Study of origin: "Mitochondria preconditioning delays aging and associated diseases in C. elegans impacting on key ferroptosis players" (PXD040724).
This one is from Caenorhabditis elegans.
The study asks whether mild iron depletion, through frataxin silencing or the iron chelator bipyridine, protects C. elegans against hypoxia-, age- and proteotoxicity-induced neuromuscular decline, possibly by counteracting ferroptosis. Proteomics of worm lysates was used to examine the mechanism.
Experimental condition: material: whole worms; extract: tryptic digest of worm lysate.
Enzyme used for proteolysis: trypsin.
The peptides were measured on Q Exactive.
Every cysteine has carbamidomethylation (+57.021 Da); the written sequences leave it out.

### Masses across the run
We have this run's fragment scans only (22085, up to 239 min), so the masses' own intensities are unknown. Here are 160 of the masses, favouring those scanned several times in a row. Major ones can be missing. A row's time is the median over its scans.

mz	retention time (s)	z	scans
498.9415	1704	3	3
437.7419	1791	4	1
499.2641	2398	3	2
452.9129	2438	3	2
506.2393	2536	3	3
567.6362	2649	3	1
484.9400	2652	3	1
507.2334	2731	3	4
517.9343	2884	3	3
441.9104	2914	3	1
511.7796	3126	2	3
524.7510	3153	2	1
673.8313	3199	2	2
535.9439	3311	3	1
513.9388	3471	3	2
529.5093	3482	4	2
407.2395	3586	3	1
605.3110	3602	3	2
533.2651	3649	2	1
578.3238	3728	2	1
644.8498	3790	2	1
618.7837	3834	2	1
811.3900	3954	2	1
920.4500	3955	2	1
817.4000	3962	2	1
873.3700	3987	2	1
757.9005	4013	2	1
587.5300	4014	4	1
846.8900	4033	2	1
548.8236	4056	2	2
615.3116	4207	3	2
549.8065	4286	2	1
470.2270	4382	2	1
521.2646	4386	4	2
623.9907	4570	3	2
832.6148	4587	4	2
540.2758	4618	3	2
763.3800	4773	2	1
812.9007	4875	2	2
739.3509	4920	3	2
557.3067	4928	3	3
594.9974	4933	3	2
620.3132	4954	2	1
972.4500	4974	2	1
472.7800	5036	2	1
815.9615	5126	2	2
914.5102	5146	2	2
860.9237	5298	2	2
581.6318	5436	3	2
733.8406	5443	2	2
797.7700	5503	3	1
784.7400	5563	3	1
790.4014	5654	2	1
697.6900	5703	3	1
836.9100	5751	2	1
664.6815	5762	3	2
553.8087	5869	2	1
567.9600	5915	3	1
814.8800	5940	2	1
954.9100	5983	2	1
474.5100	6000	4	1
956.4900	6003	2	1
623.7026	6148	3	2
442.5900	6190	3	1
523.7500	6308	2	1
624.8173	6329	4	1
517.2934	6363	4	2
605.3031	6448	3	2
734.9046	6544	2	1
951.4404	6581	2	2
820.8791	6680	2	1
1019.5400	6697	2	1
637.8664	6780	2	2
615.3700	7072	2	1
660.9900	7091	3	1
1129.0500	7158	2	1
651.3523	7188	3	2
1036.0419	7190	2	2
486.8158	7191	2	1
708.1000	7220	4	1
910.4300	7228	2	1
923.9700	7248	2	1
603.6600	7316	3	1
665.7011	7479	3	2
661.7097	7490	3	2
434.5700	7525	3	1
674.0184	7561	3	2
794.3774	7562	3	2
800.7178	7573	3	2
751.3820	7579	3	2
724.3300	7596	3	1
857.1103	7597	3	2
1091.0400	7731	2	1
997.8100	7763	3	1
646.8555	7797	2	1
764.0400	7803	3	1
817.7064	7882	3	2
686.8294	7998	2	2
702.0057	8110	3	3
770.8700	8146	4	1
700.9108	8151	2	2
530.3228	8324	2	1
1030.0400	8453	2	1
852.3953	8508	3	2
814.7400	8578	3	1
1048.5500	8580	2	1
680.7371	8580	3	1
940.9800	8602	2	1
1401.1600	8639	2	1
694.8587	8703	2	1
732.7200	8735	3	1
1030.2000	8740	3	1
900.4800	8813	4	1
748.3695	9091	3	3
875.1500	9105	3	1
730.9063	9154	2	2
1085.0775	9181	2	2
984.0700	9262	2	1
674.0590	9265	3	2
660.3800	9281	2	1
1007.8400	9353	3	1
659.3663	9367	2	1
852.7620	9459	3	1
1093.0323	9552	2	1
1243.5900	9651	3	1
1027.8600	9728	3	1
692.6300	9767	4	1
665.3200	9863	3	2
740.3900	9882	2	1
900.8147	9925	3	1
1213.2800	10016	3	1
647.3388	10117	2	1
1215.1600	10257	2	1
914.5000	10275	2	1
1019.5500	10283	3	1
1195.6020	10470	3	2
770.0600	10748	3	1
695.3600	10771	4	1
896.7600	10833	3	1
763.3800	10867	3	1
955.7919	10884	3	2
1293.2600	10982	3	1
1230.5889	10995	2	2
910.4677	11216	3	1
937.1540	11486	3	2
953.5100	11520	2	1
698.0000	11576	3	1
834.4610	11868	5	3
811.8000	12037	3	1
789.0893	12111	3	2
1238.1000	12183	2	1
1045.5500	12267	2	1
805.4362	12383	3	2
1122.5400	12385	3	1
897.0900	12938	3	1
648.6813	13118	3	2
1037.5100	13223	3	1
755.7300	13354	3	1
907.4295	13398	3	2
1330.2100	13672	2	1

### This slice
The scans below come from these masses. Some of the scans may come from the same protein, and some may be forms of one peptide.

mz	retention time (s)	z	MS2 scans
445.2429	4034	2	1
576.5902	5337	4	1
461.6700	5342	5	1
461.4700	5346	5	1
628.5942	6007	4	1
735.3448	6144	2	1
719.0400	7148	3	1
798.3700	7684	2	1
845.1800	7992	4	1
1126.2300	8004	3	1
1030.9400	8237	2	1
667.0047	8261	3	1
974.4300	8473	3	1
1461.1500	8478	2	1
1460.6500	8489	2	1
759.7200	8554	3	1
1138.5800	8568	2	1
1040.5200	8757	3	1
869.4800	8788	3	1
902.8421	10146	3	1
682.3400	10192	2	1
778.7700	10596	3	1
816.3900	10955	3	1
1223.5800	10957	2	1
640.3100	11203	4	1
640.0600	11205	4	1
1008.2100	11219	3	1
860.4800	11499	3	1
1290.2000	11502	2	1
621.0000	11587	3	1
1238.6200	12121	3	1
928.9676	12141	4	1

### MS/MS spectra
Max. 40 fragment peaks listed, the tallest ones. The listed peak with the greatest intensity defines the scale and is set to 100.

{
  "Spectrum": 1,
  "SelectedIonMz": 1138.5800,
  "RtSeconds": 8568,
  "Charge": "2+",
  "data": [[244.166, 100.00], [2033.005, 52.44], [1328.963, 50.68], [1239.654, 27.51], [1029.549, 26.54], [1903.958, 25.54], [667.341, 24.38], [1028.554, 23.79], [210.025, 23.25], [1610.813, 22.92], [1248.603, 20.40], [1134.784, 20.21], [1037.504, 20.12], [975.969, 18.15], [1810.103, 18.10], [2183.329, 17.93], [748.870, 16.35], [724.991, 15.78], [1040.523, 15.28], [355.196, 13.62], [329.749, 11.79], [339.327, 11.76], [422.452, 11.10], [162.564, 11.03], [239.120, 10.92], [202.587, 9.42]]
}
Likeliest peptide: GLLLSCIRDPNPCIFFEPK [90%]
What each peak is: 244.166 y2, 355.196 y3-H2O, 667.341 y5, 748.870 b13 2+, 1028.554 b9, 1029.549 b9 M+1, 1037.504 y8, 1239.654 b11, 1248.603 y10, 1903.958 b16, 2033.005 b17

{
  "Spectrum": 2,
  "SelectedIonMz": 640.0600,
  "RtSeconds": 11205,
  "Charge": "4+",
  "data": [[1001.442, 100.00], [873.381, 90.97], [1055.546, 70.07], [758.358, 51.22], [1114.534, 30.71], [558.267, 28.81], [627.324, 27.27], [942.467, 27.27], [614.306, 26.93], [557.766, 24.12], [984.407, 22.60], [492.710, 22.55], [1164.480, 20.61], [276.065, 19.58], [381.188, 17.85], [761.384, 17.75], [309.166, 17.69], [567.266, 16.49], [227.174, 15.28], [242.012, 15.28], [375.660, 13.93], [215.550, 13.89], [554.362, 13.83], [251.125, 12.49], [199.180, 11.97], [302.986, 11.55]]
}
Likeliest peptide: DCSNDLRDALGIILQDMSHVER [90%]
What each peak is: 199.180 II-CO internal, 227.174 II internal, 276.065 b2, 492.710 y8-NH3 2+, 557.766 y9 2+, 558.267 y9 2+ M+1, 614.306 y10 2+, 627.324 y5, 758.358 y6, 761.384 y20 3+, 873.381 y7, 984.407 y8-NH3, 1001.442 y8, 1114.534 y9

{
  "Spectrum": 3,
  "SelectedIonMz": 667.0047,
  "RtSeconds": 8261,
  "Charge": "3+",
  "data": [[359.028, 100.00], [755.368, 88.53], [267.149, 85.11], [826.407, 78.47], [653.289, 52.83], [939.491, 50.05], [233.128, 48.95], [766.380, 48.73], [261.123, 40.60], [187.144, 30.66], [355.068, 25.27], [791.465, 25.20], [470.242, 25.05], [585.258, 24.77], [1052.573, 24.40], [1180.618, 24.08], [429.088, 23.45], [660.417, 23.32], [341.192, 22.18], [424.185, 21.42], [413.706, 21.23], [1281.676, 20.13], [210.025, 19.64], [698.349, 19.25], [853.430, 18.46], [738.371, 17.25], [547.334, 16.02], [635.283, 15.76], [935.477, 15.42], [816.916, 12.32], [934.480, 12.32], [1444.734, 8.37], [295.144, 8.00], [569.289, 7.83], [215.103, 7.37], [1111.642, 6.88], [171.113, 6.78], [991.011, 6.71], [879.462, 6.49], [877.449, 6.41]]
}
Likeliest peptide: FFPYYTGAILAGIDEHGK [99%]
What each peak is: 171.113 GI internal, 233.128 PY-CO internal, 261.123 PY internal, 267.149 a2, 295.144 b2, 341.192 y3, 413.706 y8 2+, 424.185 PYY internal, 470.242 y4, 585.258 y5, 653.289 PYYTGA internal, 698.349 y6, 755.368 y7, 826.407 y8, 939.491 y9, 1052.573 y10, 1180.618 y12, 1281.676 y13, 1444.734 y14

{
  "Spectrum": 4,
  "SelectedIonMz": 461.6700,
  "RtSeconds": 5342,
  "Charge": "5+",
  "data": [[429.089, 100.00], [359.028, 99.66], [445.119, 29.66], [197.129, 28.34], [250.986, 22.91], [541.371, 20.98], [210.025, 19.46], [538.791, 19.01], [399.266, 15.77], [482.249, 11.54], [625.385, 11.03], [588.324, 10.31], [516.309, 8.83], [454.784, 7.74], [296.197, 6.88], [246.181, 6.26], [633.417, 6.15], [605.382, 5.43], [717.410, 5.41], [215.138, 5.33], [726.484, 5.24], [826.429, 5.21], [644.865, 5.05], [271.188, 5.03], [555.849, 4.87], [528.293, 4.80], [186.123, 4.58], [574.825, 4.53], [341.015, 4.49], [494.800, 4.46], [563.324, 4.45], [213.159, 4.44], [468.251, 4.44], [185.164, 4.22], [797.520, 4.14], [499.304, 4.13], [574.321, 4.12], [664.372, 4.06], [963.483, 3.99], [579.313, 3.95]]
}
Likeliest peptide: EISTGDKIHLVIAEAGKPVVVK selected as M+1 [90%]
What each peak is: 215.138 a2, 246.181 y2, 271.188 y5 2+, 296.197 PVV internal, 399.266 y8 2+, 454.784 y9-H2O 2+, 482.249 b9-H2O 2+, 499.304 y10 2+, 538.791 b10-H2O 2+, 541.371 y5, 555.849 y11 2+, 588.324 b17 3+, 605.382 y12 2+, 644.865 b12-H2O 2+, 726.484 y7, 797.520 y8, 826.429 b8-H2O, 963.483 b9-H2O

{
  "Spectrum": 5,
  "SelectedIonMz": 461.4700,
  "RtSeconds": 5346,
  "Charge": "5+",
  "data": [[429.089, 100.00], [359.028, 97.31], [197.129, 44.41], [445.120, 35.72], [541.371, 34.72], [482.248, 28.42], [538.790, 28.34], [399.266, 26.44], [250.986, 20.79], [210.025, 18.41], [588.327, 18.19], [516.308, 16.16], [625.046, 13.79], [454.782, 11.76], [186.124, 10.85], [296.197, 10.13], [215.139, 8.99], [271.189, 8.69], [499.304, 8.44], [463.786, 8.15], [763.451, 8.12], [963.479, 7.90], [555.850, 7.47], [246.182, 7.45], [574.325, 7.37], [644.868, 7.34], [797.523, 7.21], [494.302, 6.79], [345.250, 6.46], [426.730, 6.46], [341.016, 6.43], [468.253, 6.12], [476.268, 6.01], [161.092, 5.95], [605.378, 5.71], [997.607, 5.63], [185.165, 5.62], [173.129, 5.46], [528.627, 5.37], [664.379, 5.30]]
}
Likeliest peptide: EISTGDKIHLVIAEAGKPVVVK [90%]
What each peak is: 173.129 y3 2+, 215.139 a2, 246.182 y2, 271.189 y5 2+, 296.197 PVV internal, 345.250 y3, 399.266 y8 2+, 454.782 y9-H2O 2+, 463.786 y9 2+, 482.248 b9-H2O 2+, 499.304 y10 2+, 538.790 b10-H2O 2+, 541.371 y5, 555.850 y11 2+, 588.327 b17 3+, 605.378 y12 2+, 625.046 y18 3+, 644.868 b12-H2O 2+, 797.523 y8, 963.479 b9-H2O, 997.607 y10

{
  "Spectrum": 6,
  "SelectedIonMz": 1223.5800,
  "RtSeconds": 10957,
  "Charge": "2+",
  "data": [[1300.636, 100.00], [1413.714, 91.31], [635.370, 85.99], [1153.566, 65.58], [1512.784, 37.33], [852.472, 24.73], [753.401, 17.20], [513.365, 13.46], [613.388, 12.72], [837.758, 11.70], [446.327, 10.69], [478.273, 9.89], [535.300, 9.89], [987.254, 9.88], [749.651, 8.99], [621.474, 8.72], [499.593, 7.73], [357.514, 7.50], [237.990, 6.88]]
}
Likeliest peptide: IAMETDDSAVLFGEDVAFGGVFR [90%]
What each peak is: 478.273 y4, 535.300 y5, 753.401 y7, 852.472 y8, 1153.566 y11, 1300.636 y12, 1413.714 y13, 1512.784 y14

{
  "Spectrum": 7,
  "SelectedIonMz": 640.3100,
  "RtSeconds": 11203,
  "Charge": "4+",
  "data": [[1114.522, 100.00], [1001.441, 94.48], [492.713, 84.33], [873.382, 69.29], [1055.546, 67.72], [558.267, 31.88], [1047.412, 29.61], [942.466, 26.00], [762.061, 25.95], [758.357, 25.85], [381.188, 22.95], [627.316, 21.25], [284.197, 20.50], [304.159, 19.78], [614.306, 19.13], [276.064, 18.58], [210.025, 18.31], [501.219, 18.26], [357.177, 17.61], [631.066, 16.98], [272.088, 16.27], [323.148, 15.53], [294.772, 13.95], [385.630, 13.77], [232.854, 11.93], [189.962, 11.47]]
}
Likeliest peptide: DCSNDLRDALGIILQDMSHVER selected as M+1 [90%]
What each peak is: 276.064 b2, 284.197 LGI internal, 304.159 y2, 357.177 LQD internal, 492.713 y8-NH3 2+, 501.219 y8 2+, 614.306 y10 2+, 627.316 y5, 758.357 y6, 873.382 y7, 1001.441 y8, 1047.412 b9, 1114.522 y9

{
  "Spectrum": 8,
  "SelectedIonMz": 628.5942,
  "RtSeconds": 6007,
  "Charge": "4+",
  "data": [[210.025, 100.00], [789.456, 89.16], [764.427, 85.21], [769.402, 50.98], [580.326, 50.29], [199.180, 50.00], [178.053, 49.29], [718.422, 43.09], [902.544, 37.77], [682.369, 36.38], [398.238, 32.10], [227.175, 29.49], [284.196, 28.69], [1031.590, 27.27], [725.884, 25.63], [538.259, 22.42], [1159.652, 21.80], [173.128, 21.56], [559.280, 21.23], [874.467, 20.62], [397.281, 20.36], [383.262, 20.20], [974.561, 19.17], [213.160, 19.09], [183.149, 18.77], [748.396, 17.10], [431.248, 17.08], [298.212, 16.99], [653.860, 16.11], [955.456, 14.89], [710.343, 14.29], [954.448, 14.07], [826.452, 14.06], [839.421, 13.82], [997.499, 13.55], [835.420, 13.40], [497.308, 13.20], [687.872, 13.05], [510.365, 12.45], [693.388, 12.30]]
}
Likeliest peptide: LIVTHEAPISSGFGAEIASTVQKR [99%]
What each peak is: 199.180 a2, 213.160 IV internal, 227.175 b2, 431.248 b8 2+, 580.326 y11 2+, 653.860 y12 2+, 682.369 y13 2+, 693.388 b6, 718.422 y6, 725.884 y14 2+, 764.427 b7, 769.402 y15 2+, 789.456 y7, 874.467 y17 2+, 902.544 y8, 974.561 b9, 1031.590 y9, 1159.652 y11

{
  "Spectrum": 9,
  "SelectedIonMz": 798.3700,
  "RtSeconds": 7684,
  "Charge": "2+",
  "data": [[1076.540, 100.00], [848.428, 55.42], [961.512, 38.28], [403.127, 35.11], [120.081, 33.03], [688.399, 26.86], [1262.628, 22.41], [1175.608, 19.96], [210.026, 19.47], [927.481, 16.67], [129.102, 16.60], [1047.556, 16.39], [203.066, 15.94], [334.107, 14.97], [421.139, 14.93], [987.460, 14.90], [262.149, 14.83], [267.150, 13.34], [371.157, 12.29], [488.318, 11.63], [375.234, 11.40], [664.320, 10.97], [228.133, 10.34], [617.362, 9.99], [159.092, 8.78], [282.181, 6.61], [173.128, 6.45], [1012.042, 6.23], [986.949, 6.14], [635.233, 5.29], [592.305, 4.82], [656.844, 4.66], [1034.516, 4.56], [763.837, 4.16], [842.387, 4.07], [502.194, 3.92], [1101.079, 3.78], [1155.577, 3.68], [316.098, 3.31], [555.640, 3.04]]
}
Likeliest peptide: SDMSVDLCAELLSR [99%]
What each peak is: 203.066 b2, 262.149 y2, 316.098 b3-H2O, 334.107 b3, 375.234 y3, 403.127 b4-H2O, 421.139 b4, 488.318 y4, 502.194 b5-H2O, 617.362 y5, 635.233 b6, 688.399 y6, 848.428 y7, 961.512 y8, 1076.540 y9, 1175.608 y10, 1262.628 y11

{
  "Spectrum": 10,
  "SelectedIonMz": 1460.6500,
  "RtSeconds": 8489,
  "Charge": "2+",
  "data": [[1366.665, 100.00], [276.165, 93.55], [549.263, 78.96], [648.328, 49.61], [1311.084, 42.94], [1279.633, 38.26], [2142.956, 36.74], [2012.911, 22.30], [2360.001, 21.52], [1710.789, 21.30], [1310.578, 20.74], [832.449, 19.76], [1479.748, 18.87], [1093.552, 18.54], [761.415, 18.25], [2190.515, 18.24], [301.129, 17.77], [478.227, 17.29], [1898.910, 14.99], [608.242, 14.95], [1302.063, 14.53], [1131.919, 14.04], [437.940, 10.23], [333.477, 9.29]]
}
Likeliest peptide: WNPYSMEGGSTCAISGENFAIVASDTR [99%]
What each peak is: 276.165 y2, 301.129 b2, 478.227 y4, 549.263 y5, 608.242 PYSME internal, 648.328 y6, 761.415 y7, 832.449 y8, 1093.552 y10, 1279.633 y12, 1302.063 y25-NH3 2+, 1310.578 y25 2+, 1311.084 y25 2+ M+1, 1366.665 y13, 1479.748 y14, 1710.789 y16, 1898.910 y18, 2012.911 y20

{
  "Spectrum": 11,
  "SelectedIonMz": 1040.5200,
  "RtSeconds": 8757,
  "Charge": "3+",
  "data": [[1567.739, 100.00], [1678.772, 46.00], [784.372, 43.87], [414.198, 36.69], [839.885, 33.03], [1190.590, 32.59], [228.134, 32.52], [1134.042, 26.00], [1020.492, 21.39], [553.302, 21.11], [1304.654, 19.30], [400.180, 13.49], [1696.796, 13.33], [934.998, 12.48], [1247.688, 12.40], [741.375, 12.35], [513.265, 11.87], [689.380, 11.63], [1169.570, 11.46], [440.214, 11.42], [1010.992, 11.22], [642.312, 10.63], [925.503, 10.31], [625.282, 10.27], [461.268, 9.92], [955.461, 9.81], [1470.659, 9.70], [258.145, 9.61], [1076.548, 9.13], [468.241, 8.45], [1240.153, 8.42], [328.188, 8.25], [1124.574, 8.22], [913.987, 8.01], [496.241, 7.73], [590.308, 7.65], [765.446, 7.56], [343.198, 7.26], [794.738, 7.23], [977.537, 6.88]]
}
Likeliest peptide: LNADVEVIDLQTIQPWDEDHVVESVQK [99%]
What each peak is: 228.134 b2, 258.145 y2-NH3, 328.188 VEV internal, 343.198 LQT internal, 400.180 NADV internal, 414.198 b4, 461.268 y4, 496.241 b5-NH3, 513.265 b5, 590.308 y5, 625.282 b6-NH3, 642.312 b6, 689.380 y6, 741.375 b7, 784.372 y13 2+, 839.885 y14-NH3 2+, 925.503 y8, 955.461 y16 2+, 1010.992 y17-NH3 2+, 1169.570 y10, 1470.659 y12, 1567.739 y13, 1678.772 y14-NH3

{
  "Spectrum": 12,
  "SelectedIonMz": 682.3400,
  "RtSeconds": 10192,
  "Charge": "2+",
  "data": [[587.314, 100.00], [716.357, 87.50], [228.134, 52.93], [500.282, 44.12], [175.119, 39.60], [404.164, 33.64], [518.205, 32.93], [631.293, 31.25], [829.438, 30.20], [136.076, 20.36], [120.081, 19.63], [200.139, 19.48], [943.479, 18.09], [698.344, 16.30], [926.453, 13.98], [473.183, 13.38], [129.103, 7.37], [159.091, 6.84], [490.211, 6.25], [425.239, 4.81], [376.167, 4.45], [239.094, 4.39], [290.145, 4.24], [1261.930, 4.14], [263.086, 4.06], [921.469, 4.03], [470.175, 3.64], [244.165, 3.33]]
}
Likeliest peptide: CFLNLESPIDR [99%]
What each peak is: 120.081 immonium F, 175.119 y1, 200.139 LN-CO internal, 228.134 LN internal, 290.145 y2, 500.282 y4, 518.205 b4-NH3, 587.314 y5, 631.293 b5-NH3, 698.344 y6-H2O, 716.357 y6, 829.438 y7, 926.453 y8-NH3, 943.479 y8

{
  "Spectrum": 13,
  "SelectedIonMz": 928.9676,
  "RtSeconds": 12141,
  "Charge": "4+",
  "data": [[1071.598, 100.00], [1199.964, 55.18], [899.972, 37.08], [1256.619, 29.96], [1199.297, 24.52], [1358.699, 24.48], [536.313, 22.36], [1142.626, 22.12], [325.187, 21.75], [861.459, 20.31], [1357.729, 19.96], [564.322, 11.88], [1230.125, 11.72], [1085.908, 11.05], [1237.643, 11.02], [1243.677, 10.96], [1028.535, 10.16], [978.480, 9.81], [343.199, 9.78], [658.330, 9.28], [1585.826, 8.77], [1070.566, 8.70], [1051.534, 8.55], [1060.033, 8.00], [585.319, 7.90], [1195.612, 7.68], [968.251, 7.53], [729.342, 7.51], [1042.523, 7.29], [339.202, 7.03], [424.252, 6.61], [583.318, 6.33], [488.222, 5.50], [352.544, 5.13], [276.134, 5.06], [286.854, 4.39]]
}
Likeliest peptide: VFFGIVDYEDAPQIFQQMNLNTAPILYHFGPK [90%]
What each peak is: 339.202 PQI internal, 536.313 y9 2+, 564.322 b5, 585.319 y5, 861.459 y7, 1051.534 y18-NH3 2+, 1060.033 y18 2+, 1071.598 y9, 1142.626 y10, 1243.677 y11, 1357.729 y12

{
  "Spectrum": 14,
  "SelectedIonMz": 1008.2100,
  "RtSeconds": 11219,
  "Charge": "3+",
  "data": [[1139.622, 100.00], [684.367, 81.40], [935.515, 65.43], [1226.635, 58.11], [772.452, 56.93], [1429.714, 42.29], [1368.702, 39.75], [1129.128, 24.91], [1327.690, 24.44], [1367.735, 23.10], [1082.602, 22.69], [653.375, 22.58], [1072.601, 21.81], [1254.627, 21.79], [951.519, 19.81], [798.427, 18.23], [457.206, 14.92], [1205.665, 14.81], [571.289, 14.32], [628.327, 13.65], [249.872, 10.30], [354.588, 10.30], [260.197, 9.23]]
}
Likeliest peptide: DAEKIQILNDNIILTTSGFYGDVLQLK selected as M+1 [85%]
What each peak is: 260.197 y2, 457.206 LNDN internal, 684.367 b12 2+, 772.452 y7, 798.427 b7, 935.515 y8, 1082.602 y9, 1139.622 y10, 1226.635 y11, 1254.627 b11, 1327.690 y12, 1367.735 b12

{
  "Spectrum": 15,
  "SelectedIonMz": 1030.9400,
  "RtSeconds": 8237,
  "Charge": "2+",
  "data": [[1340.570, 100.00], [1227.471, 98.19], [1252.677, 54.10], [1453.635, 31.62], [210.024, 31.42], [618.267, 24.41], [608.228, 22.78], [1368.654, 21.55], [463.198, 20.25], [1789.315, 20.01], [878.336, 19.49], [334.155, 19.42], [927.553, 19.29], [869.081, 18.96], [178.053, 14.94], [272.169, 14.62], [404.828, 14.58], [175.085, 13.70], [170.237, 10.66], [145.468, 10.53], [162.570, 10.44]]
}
Likeliest peptide: SSDGNFIISFDEMGECPR [90%]
What each peak is: 272.169 y2, 608.228 b6, 618.267 y5, 878.336 y7, 1227.471 y10, 1340.570 y11, 1453.635 y12

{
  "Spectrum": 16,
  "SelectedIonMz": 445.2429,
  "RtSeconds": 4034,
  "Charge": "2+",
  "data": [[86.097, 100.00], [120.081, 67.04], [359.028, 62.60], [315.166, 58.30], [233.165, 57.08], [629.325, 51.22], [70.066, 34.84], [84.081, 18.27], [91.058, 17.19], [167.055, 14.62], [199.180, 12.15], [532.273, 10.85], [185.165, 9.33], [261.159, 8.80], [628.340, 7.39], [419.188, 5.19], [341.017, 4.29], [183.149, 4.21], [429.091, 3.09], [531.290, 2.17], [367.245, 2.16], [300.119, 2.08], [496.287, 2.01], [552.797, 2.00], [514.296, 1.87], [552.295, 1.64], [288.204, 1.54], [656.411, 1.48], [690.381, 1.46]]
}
Likeliest peptide: FLPLRED [85%]
What each peak is: 70.066 immonium P, 86.097 immonium L/I, 120.081 immonium F, 233.165 a2, 261.159 b2, 315.166 y5 2+, 367.245 PLR internal, 419.188 y3, 496.287 PLRE internal, 532.273 y4, 629.325 y5

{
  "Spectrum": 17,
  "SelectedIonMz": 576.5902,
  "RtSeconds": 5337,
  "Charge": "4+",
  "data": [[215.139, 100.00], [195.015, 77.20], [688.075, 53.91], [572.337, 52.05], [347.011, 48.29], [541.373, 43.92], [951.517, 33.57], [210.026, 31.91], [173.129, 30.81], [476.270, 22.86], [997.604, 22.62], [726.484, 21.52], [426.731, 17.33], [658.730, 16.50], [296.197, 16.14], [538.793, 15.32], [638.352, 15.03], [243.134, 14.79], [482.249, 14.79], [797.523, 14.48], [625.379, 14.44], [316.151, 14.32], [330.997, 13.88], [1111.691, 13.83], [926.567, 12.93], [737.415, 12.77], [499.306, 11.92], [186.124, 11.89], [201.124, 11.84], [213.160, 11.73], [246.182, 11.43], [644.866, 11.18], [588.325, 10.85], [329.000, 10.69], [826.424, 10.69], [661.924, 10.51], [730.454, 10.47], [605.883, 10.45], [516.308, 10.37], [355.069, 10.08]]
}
Same neutral mass as scan 5, at another charge and at about the same time. Recurring here: scan 5's b17 3+, y2, y3 2+, y5, y8, y10 and y10 2+.
Likeliest peptide: EISTGDKIHLVIAEAGKPVVVK [99%]
What each peak is: 173.129 y3 2+, 186.124 GK internal, 201.124 IS internal, 213.160 LV internal, 215.139 a2, 243.134 b2, 246.182 y2, 296.197 PVV internal, 482.249 b9-H2O 2+, 499.306 y10 2+, 538.793 b10-H2O 2+, 541.373 y5, 572.337 p-NH3 4+, 588.325 b17 3+, 644.866 b12-H2O 2+, 658.730 y19 3+, 661.924 y13 2+, 726.484 y7, 730.454 y14 2+, 797.523 y8, 826.424 b8-H2O, 926.567 y9, 997.604 y10

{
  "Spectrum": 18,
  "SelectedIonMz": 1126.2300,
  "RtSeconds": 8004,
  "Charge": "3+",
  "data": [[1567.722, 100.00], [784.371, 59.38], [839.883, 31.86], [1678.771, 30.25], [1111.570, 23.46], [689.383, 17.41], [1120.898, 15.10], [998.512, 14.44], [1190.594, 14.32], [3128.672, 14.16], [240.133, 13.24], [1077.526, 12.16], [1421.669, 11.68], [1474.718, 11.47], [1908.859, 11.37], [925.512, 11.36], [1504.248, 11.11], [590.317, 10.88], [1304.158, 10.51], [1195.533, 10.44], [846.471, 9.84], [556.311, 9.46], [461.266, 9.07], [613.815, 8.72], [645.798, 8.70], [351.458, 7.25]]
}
Relative to scan 11, the neutral mass is about 257.13 Da heavier. Recurring here: that scan's y4, y5, y6, y8, y13 and y13 2+. Moved by the same mass: that scan's b7 to 998.512 (b9 here).
Likeliest peptide: EKLNADVEVIDLQTIQPWDEDHVVESVQK [90%]
What each peak is: 240.133 b2-H2O, 461.266 y4, 556.311 b5, 590.317 y5, 613.815 b11 2+, 689.383 y6, 784.371 y13 2+, 839.883 y14-NH3 2+, 925.512 y8, 998.512 b9, 1304.158 y22 2+, 1567.722 y13, 1678.771 y14-NH3

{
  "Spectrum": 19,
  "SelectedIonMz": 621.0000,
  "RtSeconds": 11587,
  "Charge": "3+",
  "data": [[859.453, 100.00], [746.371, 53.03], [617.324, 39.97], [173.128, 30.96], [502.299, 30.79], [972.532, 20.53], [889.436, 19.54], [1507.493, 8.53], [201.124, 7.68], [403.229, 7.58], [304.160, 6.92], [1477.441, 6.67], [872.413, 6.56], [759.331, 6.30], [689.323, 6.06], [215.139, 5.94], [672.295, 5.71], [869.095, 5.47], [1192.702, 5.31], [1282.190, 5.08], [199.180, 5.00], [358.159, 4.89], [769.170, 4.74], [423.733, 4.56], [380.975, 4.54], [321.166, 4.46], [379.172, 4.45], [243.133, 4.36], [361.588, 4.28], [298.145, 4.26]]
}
Likeliest peptide: SIDQFANLILEDVVER [90%]
What each peak is: 173.128 a2, 201.124 b2, 215.139 LE-CO internal, 243.133 LE internal, 298.145 b3-H2O, 304.160 y2, 358.159 LED internal, 403.229 y3, 502.299 y4, 617.324 y5, 746.371 y6, 759.331 b7-NH3, 859.453 y7, 872.413 b8-NH3, 889.436 b8, 972.532 y8

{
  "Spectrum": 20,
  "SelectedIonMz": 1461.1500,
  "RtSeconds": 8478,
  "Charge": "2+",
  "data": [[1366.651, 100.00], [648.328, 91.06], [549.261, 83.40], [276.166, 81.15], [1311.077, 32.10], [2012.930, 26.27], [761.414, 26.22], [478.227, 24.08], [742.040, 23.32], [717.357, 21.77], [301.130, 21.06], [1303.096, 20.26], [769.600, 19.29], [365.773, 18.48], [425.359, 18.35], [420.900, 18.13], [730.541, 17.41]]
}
Likeliest peptide: WNPYSMEGGSTCAISGENFAIVASDTR selected as M+1 [90%]
What each peak is: 276.166 y2, 301.130 b2, 478.227 y4, 549.261 y5, 648.328 y6, 761.414 y7, 1366.651 y13, 2012.930 y20

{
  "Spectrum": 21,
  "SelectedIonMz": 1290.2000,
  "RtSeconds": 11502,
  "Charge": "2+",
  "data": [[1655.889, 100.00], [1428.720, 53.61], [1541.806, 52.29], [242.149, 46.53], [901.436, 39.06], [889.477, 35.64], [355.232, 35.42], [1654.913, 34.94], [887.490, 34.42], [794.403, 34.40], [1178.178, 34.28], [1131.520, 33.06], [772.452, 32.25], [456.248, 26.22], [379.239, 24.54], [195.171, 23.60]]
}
Likeliest peptide: IQILNDN(deam)IILTTSGFYGDVLQLK [35%]; alternatively IQILN(deam)DNIILTTSGFYGDVLQLK [30%]; alternatively IQILNDNIILTTSGFYGDVLQLK selected as M+1 [25%]
Either deamidation, or the instrument picked a heavier isotope.
What each peak is for the first candidate: 242.149 b2, 355.232 b3, 772.452 y7, 794.403 b7-H2O, 1428.720 y13, 1541.806 y14, 1654.913 y15

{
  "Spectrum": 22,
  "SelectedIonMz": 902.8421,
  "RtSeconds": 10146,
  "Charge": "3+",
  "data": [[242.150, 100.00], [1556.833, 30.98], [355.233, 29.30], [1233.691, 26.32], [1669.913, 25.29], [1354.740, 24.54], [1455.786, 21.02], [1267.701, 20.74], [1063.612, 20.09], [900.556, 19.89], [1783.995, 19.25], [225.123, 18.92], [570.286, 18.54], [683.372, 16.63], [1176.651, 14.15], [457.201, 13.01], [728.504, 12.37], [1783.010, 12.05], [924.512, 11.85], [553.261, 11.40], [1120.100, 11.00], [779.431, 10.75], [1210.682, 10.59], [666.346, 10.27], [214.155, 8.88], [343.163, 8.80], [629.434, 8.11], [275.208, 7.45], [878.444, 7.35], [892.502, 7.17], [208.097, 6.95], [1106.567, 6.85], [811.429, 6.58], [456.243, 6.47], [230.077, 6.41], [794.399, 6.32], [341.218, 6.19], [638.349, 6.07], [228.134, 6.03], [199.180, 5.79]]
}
Likeliest peptide: IQILNDNIILTTSGFYGDVLQLKK [99%]
What each peak is: 214.155 a2, 225.123 b2-NH3, 228.134 LN internal, 230.077 ND internal, 242.150 b2, 275.208 y2, 341.218 ILN internal, 343.163 LND internal, 355.233 b3, 456.243 ILND internal, 457.201 LNDN internal, 629.434 y5, 728.504 y6, 794.399 b7-NH3, 811.429 b7, 900.556 y8, 924.512 b8, 1063.612 y9, 1120.100 y20 2+, 1176.651 y21 2+, 1210.682 y10, 1267.701 y11, 1354.740 y12, 1455.786 y13, 1556.833 y14, 1669.913 y15, 1783.010 y16

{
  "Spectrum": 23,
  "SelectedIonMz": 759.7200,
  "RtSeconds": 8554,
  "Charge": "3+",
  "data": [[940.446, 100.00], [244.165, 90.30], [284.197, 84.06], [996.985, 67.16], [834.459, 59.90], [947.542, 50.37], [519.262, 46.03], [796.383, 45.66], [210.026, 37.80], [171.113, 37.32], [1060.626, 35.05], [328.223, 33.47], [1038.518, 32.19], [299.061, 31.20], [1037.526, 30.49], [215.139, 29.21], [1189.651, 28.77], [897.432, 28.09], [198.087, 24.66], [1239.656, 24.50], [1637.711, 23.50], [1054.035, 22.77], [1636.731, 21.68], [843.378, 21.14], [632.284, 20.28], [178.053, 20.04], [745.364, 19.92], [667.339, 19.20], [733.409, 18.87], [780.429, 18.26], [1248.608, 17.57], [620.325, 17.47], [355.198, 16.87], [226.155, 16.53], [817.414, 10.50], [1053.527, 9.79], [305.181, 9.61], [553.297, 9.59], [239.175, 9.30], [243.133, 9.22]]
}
Likeliest peptide: GLLLSCIRDPNPCIFFEPK selected as M+1 [90%]
What each peak is: 171.113 b2, 226.155 y2-H2O, 244.165 y2, 284.197 b3, 355.198 y3-H2O, 519.262 y8 2+, 620.325 b11 2+, 667.339 y5, 780.429 y6, 996.985 y16 2+, 1053.527 y17 2+, 1054.035 y17 2+ M+1, 1239.656 b11, 1248.608 y10

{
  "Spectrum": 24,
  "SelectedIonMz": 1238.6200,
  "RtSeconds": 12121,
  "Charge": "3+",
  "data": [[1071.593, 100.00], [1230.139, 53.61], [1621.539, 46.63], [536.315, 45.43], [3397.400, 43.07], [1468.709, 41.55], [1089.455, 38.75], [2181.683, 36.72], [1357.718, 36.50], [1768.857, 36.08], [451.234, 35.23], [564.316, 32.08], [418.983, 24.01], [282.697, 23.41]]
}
Likeliest peptide: VFFGIVDYEDAPQIFQQMNLNTAPILYHFGPK selected as M+1 [20%]; alternatively VFFGIVDYEDAPQIFQQMN(deam)LNTAPILYHFGPK [15%]; alternatively VFFGIVDYEDAPQIFQQ(deam)MNLNTAPILYHFGPK [5%]; alternatively VFFGIVDYEDAPQIFQ(deam)QMNLNTAPILYHFGPK [5%]
Either deamidation, or the instrument picked a heavier isotope.
What each peak is for the first candidate: 451.234 b4, 564.316 b5, 1071.593 y9, 1357.718 y12

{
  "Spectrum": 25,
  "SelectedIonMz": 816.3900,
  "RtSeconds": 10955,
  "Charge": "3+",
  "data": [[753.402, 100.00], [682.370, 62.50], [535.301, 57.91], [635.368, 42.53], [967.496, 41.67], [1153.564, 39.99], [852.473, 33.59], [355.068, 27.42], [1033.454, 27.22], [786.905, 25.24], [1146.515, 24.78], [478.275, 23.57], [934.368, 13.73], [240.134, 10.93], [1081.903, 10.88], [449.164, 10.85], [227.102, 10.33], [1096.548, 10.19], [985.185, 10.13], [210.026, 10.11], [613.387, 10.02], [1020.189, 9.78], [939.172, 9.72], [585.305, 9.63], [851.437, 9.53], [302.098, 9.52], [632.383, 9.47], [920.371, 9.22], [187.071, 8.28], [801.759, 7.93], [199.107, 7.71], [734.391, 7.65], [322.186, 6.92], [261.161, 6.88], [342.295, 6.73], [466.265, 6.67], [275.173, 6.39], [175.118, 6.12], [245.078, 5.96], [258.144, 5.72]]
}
Likeliest peptide: IAMETDDSAVLFGEDVAFGGVFR selected as M+1 [99%]
What each peak is: 175.118 y1, 187.071 GE internal, 240.134 SAV-H2O internal, 245.078 ED internal, 258.144 SAV internal, 261.161 LF internal, 302.098 GED internal, 322.186 y2, 449.164 FGED internal, 478.275 y4, 535.301 y5, 682.370 y6, 753.402 y7, 852.473 y8, 934.368 b9, 967.496 y9, 1033.454 b10, 1096.548 y10, 1146.515 b11, 1153.564 y11

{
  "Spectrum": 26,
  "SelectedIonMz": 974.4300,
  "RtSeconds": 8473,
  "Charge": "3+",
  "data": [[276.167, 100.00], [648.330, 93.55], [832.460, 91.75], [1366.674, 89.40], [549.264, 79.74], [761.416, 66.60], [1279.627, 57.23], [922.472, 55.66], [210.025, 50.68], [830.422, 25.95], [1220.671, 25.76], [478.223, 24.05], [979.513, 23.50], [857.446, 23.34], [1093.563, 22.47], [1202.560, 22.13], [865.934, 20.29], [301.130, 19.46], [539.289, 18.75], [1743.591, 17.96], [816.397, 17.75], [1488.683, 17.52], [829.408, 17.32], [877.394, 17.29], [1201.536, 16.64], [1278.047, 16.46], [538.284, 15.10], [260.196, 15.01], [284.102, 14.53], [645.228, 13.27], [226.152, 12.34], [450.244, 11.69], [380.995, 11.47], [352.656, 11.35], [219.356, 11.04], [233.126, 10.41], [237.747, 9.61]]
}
Likeliest peptide: WNPYSMEGGSTCAISGENFAIVASDTR selected as M+1 [90%]
What each peak is: 276.167 y2, 284.102 b2-NH3, 301.130 b2, 478.223 y4, 538.284 y10-H2O 2+, 549.264 y5, 648.330 y6, 761.416 y7, 832.460 y8, 979.513 y9, 1093.563 y10, 1279.627 y12, 1366.674 y13

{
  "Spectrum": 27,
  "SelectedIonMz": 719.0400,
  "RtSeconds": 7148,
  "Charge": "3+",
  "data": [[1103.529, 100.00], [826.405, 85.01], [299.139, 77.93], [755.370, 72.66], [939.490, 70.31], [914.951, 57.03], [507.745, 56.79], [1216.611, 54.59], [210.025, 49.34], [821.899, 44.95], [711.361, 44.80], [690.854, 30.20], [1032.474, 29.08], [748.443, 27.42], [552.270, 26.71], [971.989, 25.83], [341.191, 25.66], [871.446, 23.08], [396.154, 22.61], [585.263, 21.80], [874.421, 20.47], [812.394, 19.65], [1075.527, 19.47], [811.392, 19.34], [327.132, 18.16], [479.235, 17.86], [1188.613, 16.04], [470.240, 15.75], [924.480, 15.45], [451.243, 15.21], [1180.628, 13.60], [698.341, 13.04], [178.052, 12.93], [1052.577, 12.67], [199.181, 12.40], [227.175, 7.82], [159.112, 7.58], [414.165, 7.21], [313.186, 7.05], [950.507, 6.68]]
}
Compared with scan 3, the neutral mass is about 156.11 Da heavier. Shared peaks include that scan's y4, y5, y6, y7, y8, y9, y10 and y12. Shifted by that mass: scan 3's b2 to 451.243 (b3 here).
Likeliest peptide: RFFPYYTGAILAGIDEHGK [99%]
What each peak is: 199.181 IL-CO internal, 227.175 IL internal, 299.139 YY-CO internal, 327.132 YY internal, 341.191 y3, 451.243 b3, 470.240 y4, 479.235 b7-H2O 2+, 507.745 b8-H2O 2+, 552.270 b9 2+, 585.263 y5, 698.341 y6, 711.361 b5, 755.370 y7, 826.405 y8, 874.421 b6, 939.490 y9, 1052.577 y10, 1103.529 b9, 1180.628 y12, 1188.613 a10, 1216.611 b10

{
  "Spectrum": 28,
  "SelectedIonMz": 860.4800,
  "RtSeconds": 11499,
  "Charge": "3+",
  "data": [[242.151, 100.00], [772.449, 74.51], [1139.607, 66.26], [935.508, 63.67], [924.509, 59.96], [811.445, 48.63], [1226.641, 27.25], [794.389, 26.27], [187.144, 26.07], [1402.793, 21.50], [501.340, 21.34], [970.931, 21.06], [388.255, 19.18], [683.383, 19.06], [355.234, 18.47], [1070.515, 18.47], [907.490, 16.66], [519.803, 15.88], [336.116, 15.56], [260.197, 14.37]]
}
Likeliest peptide: IQILNDNIILTTSGFYGDVLQLK selected as M+1 [99%]
What each peak is: 242.151 b2, 260.197 y2, 336.116 YGD internal, 355.234 b3, 388.255 y3, 501.340 y4, 772.449 y7, 907.490 b8-NH3, 924.509 b8, 935.508 y8, 1139.607 y10, 1226.641 y11

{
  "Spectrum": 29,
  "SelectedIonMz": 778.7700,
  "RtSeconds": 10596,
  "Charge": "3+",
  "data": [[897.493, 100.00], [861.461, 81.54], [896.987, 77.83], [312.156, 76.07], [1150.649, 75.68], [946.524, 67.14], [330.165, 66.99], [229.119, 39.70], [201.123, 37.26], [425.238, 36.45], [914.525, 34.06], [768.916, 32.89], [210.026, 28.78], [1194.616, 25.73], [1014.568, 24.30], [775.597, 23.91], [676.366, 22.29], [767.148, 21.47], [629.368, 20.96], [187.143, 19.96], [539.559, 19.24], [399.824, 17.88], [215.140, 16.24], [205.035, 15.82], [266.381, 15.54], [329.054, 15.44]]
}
Likeliest peptide: DLTLVAWGTQVHVALEAAQLAK [90%]
What each peak is: 187.143 LT-CO internal, 201.123 a2, 215.140 LT internal, 229.119 b2, 312.156 b3-H2O, 330.165 b3, 425.238 b4-H2O, 861.461 y16 2+, 896.987 y17 2+, 897.493 y9-NH3, 914.525 y9, 946.524 y18 2+, 1150.649 y11

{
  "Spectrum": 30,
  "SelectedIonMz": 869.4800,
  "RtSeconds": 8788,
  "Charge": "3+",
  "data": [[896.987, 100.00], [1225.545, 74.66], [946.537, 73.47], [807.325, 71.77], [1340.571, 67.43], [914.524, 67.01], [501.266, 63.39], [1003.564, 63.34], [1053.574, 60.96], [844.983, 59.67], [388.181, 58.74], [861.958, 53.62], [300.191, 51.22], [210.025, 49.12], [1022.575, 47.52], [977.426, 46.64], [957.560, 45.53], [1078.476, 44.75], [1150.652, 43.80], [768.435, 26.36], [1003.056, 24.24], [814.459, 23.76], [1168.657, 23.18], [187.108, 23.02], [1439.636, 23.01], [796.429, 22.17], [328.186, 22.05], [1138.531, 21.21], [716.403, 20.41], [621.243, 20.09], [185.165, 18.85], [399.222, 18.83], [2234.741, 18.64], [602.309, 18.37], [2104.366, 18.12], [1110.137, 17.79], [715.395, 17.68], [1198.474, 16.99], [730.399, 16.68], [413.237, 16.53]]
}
Relative to scan 29, this peptide measures about 272.13 Da heavier. The peaks in common include scan 29's y9, y11, y17 2+ and y18 2+. Moved by the same mass: that scan's b3 to 602.309 (b6 here).
Likeliest peptide: SGKDLTLVAWGTQVHVALEAAQLAK [90%]
What each peak is: 388.181 b4, 399.222 b8-NH3 2+, 413.237 y8-H2O 2+, 501.266 b5, 602.309 b6, 715.395 b7, 730.399 y7, 768.435 y15 2+, 814.459 b8, 896.987 y17 2+, 914.524 y9, 946.537 y18 2+, 1003.056 y19 2+, 1053.574 y20 2+, 1110.137 y21 2+, 1150.652 y11

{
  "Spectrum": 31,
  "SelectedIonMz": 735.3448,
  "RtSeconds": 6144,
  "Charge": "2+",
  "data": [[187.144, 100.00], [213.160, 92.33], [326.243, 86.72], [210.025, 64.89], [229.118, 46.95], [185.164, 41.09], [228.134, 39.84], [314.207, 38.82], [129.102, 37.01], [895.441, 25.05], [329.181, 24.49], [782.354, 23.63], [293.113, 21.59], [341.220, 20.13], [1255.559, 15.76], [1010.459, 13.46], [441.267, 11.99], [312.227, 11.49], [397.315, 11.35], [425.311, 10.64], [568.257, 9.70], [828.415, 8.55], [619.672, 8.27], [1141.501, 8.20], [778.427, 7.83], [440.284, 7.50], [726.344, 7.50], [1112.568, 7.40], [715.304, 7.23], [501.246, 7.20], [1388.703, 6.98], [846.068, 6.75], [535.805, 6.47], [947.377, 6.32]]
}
Likeliest peptide: TLNMDIDVEEYK [99%]
What each peak is: 129.102 y1-H2O, 187.144 a2, 329.181 b3, 568.257 y4, 726.344 p-H2O 2+, 782.354 y6, 895.441 y7, 1010.459 y8, 1141.501 y9, 1255.559 y10

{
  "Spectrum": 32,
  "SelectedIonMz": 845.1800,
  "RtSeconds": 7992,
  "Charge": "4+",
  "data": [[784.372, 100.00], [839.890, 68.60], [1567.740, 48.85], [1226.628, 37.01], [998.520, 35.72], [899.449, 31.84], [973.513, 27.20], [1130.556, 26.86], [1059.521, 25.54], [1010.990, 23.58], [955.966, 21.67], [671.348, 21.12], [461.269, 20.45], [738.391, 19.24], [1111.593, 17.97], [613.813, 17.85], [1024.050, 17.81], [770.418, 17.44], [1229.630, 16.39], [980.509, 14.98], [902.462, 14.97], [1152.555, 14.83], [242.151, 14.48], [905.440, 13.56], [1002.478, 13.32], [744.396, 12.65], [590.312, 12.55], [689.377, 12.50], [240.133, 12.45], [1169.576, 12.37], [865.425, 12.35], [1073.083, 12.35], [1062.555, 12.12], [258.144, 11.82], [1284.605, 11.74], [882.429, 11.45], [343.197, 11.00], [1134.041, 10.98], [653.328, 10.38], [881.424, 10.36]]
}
Compared with scan 18, this peptide measures about 1.02 Da heavier. The peaks in common include scan 18's b9, b11 2+, y4, y5, y6, y13 and y13 2+.
Likeliest peptide: EKLNADVEVIDLQTIQ(deam)PWDEDHVVESVQK [80%]; alternatively EKLNADVEVIDLQTIQPWDEDHVVESVQK selected as M+1 [10%]
Either deamidation, or the instrument picked a heavier isotope.
What each peak is for the first candidate: 240.133 b2-H2O, 242.151 LQ internal, 258.144 b2, 343.197 LQT internal, 461.269 y4, 590.312 y5, 613.813 b11 2+, 653.328 b6-H2O, 671.348 b6, 689.377 y6, 770.418 b7, 784.372 y13 2+, 839.890 y14-H2O 2+, 881.424 b8-H2O, 882.429 b8-NH3, 899.449 b8, 905.440 y15 2+, 955.966 y16 2+, 980.509 b9-H2O, 998.520 b9, 1010.990 y17-H2O 2+, 1111.593 b10, 1134.041 y19 2+, 1152.555 y10-NH3, 1169.576 y10, 1226.628 b11, 1284.605 y11, 1567.740 y13

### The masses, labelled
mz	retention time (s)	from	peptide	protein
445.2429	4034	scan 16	FLPLRED	pbs-6
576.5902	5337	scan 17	EISTGDKIHLVIAEAGKPVVVK	pbs-6
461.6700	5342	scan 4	EISTGDKIHLVIAEAGKPVVVK selected as M+1	pbs-6
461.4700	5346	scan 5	EISTGDKIHLVIAEAGKPVVVK	pbs-6
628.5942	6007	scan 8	LIVTHEAPISSGFGAEIASTVQKR	bckd-1b
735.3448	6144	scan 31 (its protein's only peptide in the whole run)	TLNMDIDVEEYK	Peptidase_M13 domain-containing protein (Q09393) (rests on one peptide)
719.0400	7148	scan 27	RFFPYYTGAILAGIDEHGK	pbs-6
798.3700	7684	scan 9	SDMSVDLCAELLSR	pbs-6
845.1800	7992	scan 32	EKLNADVEVIDLQTIQ(deam)PWDEDHVVESVQK (uncertain)	bckd-1b
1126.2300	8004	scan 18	EKLNADVEVIDLQTIQPWDEDHVVESVQK	bckd-1b
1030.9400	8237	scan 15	SSDGNFIISFDEMGECPR	cpg-4
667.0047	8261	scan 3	FFPYYTGAILAGIDEHGK	pbs-6
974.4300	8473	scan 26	WNPYSMEGGSTCAISGENFAIVASDTR selected as M+1	pbs-6
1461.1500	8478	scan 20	WNPYSMEGGSTCAISGENFAIVASDTR selected as M+1	pbs-6
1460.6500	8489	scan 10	WNPYSMEGGSTCAISGENFAIVASDTR	pbs-6
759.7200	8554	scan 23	GLLLSCIRDPNPCIFFEPK selected as M+1	bckd-1b
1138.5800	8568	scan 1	GLLLSCIRDPNPCIFFEPK	bckd-1b
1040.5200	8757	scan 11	LNADVEVIDLQTIQPWDEDHVVESVQK	bckd-1b
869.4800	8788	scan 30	SGKDLTLVAWGTQVHVALEAAQLAK	bckd-1b
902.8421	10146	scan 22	IQILNDNIILTTSGFYGDVLQLKK	pbs-6
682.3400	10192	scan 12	CFLNLESPIDR	bckd-1b
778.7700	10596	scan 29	DLTLVAWGTQVHVALEAAQLAK	bckd-1b
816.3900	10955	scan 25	IAMETDDSAVLFGEDVAFGGVFR selected as M+1	bckd-1b
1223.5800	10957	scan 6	IAMETDDSAVLFGEDVAFGGVFR	bckd-1b
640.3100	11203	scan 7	DCSNDLRDALGIILQDMSHVER selected as M+1	cpg-4
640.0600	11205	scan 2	DCSNDLRDALGIILQDMSHVER	cpg-4
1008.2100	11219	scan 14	DAEKIQILNDNIILTTSGFYGDVLQLK selected as M+1	pbs-6
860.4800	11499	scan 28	IQILNDNIILTTSGFYGDVLQLK selected as M+1	pbs-6
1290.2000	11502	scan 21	IQILNDN(deam)IILTTSGFYGDVLQLK (uncertain)	pbs-6
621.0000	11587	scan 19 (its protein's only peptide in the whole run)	SIDQFANLILEDVVER	lsm-1 (rests on one peptide)
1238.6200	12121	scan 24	VFFGIVDYEDAPQIFQQMNLNTAPILYHFGPK selected as M+1 (only a guess)	ZK686.3, if the peptide is right
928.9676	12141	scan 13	VFFGIVDYEDAPQIFQQMNLNTAPILYHFGPK	ZK686.3

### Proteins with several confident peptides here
- Scans 1, 6, 8, 11, 12, 18, 23, 25, 29, 30 and 32: 8 peptides of 2-oxoisovalerate dehydrogenase subunit beta, mitochondrial (bckd-1b, Q93619). These scans cover residues 57-79, 197-215, 242-295 and 299-333 of its 366 residues.
- Scans 2, 7 and 15: 2 peptides of Chondroitin proteoglycan 4 (cpg-4, O16883). These scans cover residues 121-160 of its 782 residues.
- Scans 3, 4, 5, 9, 10, 14, 16, 17, 20, 21, 22, 26, 27 and 28: 9 peptides of Proteasome subunit beta type-1 (pbs-6, P34286). These scans cover residues 44-70, 82-109, 124-137, 143-161 and 230-258 of its 258 residues.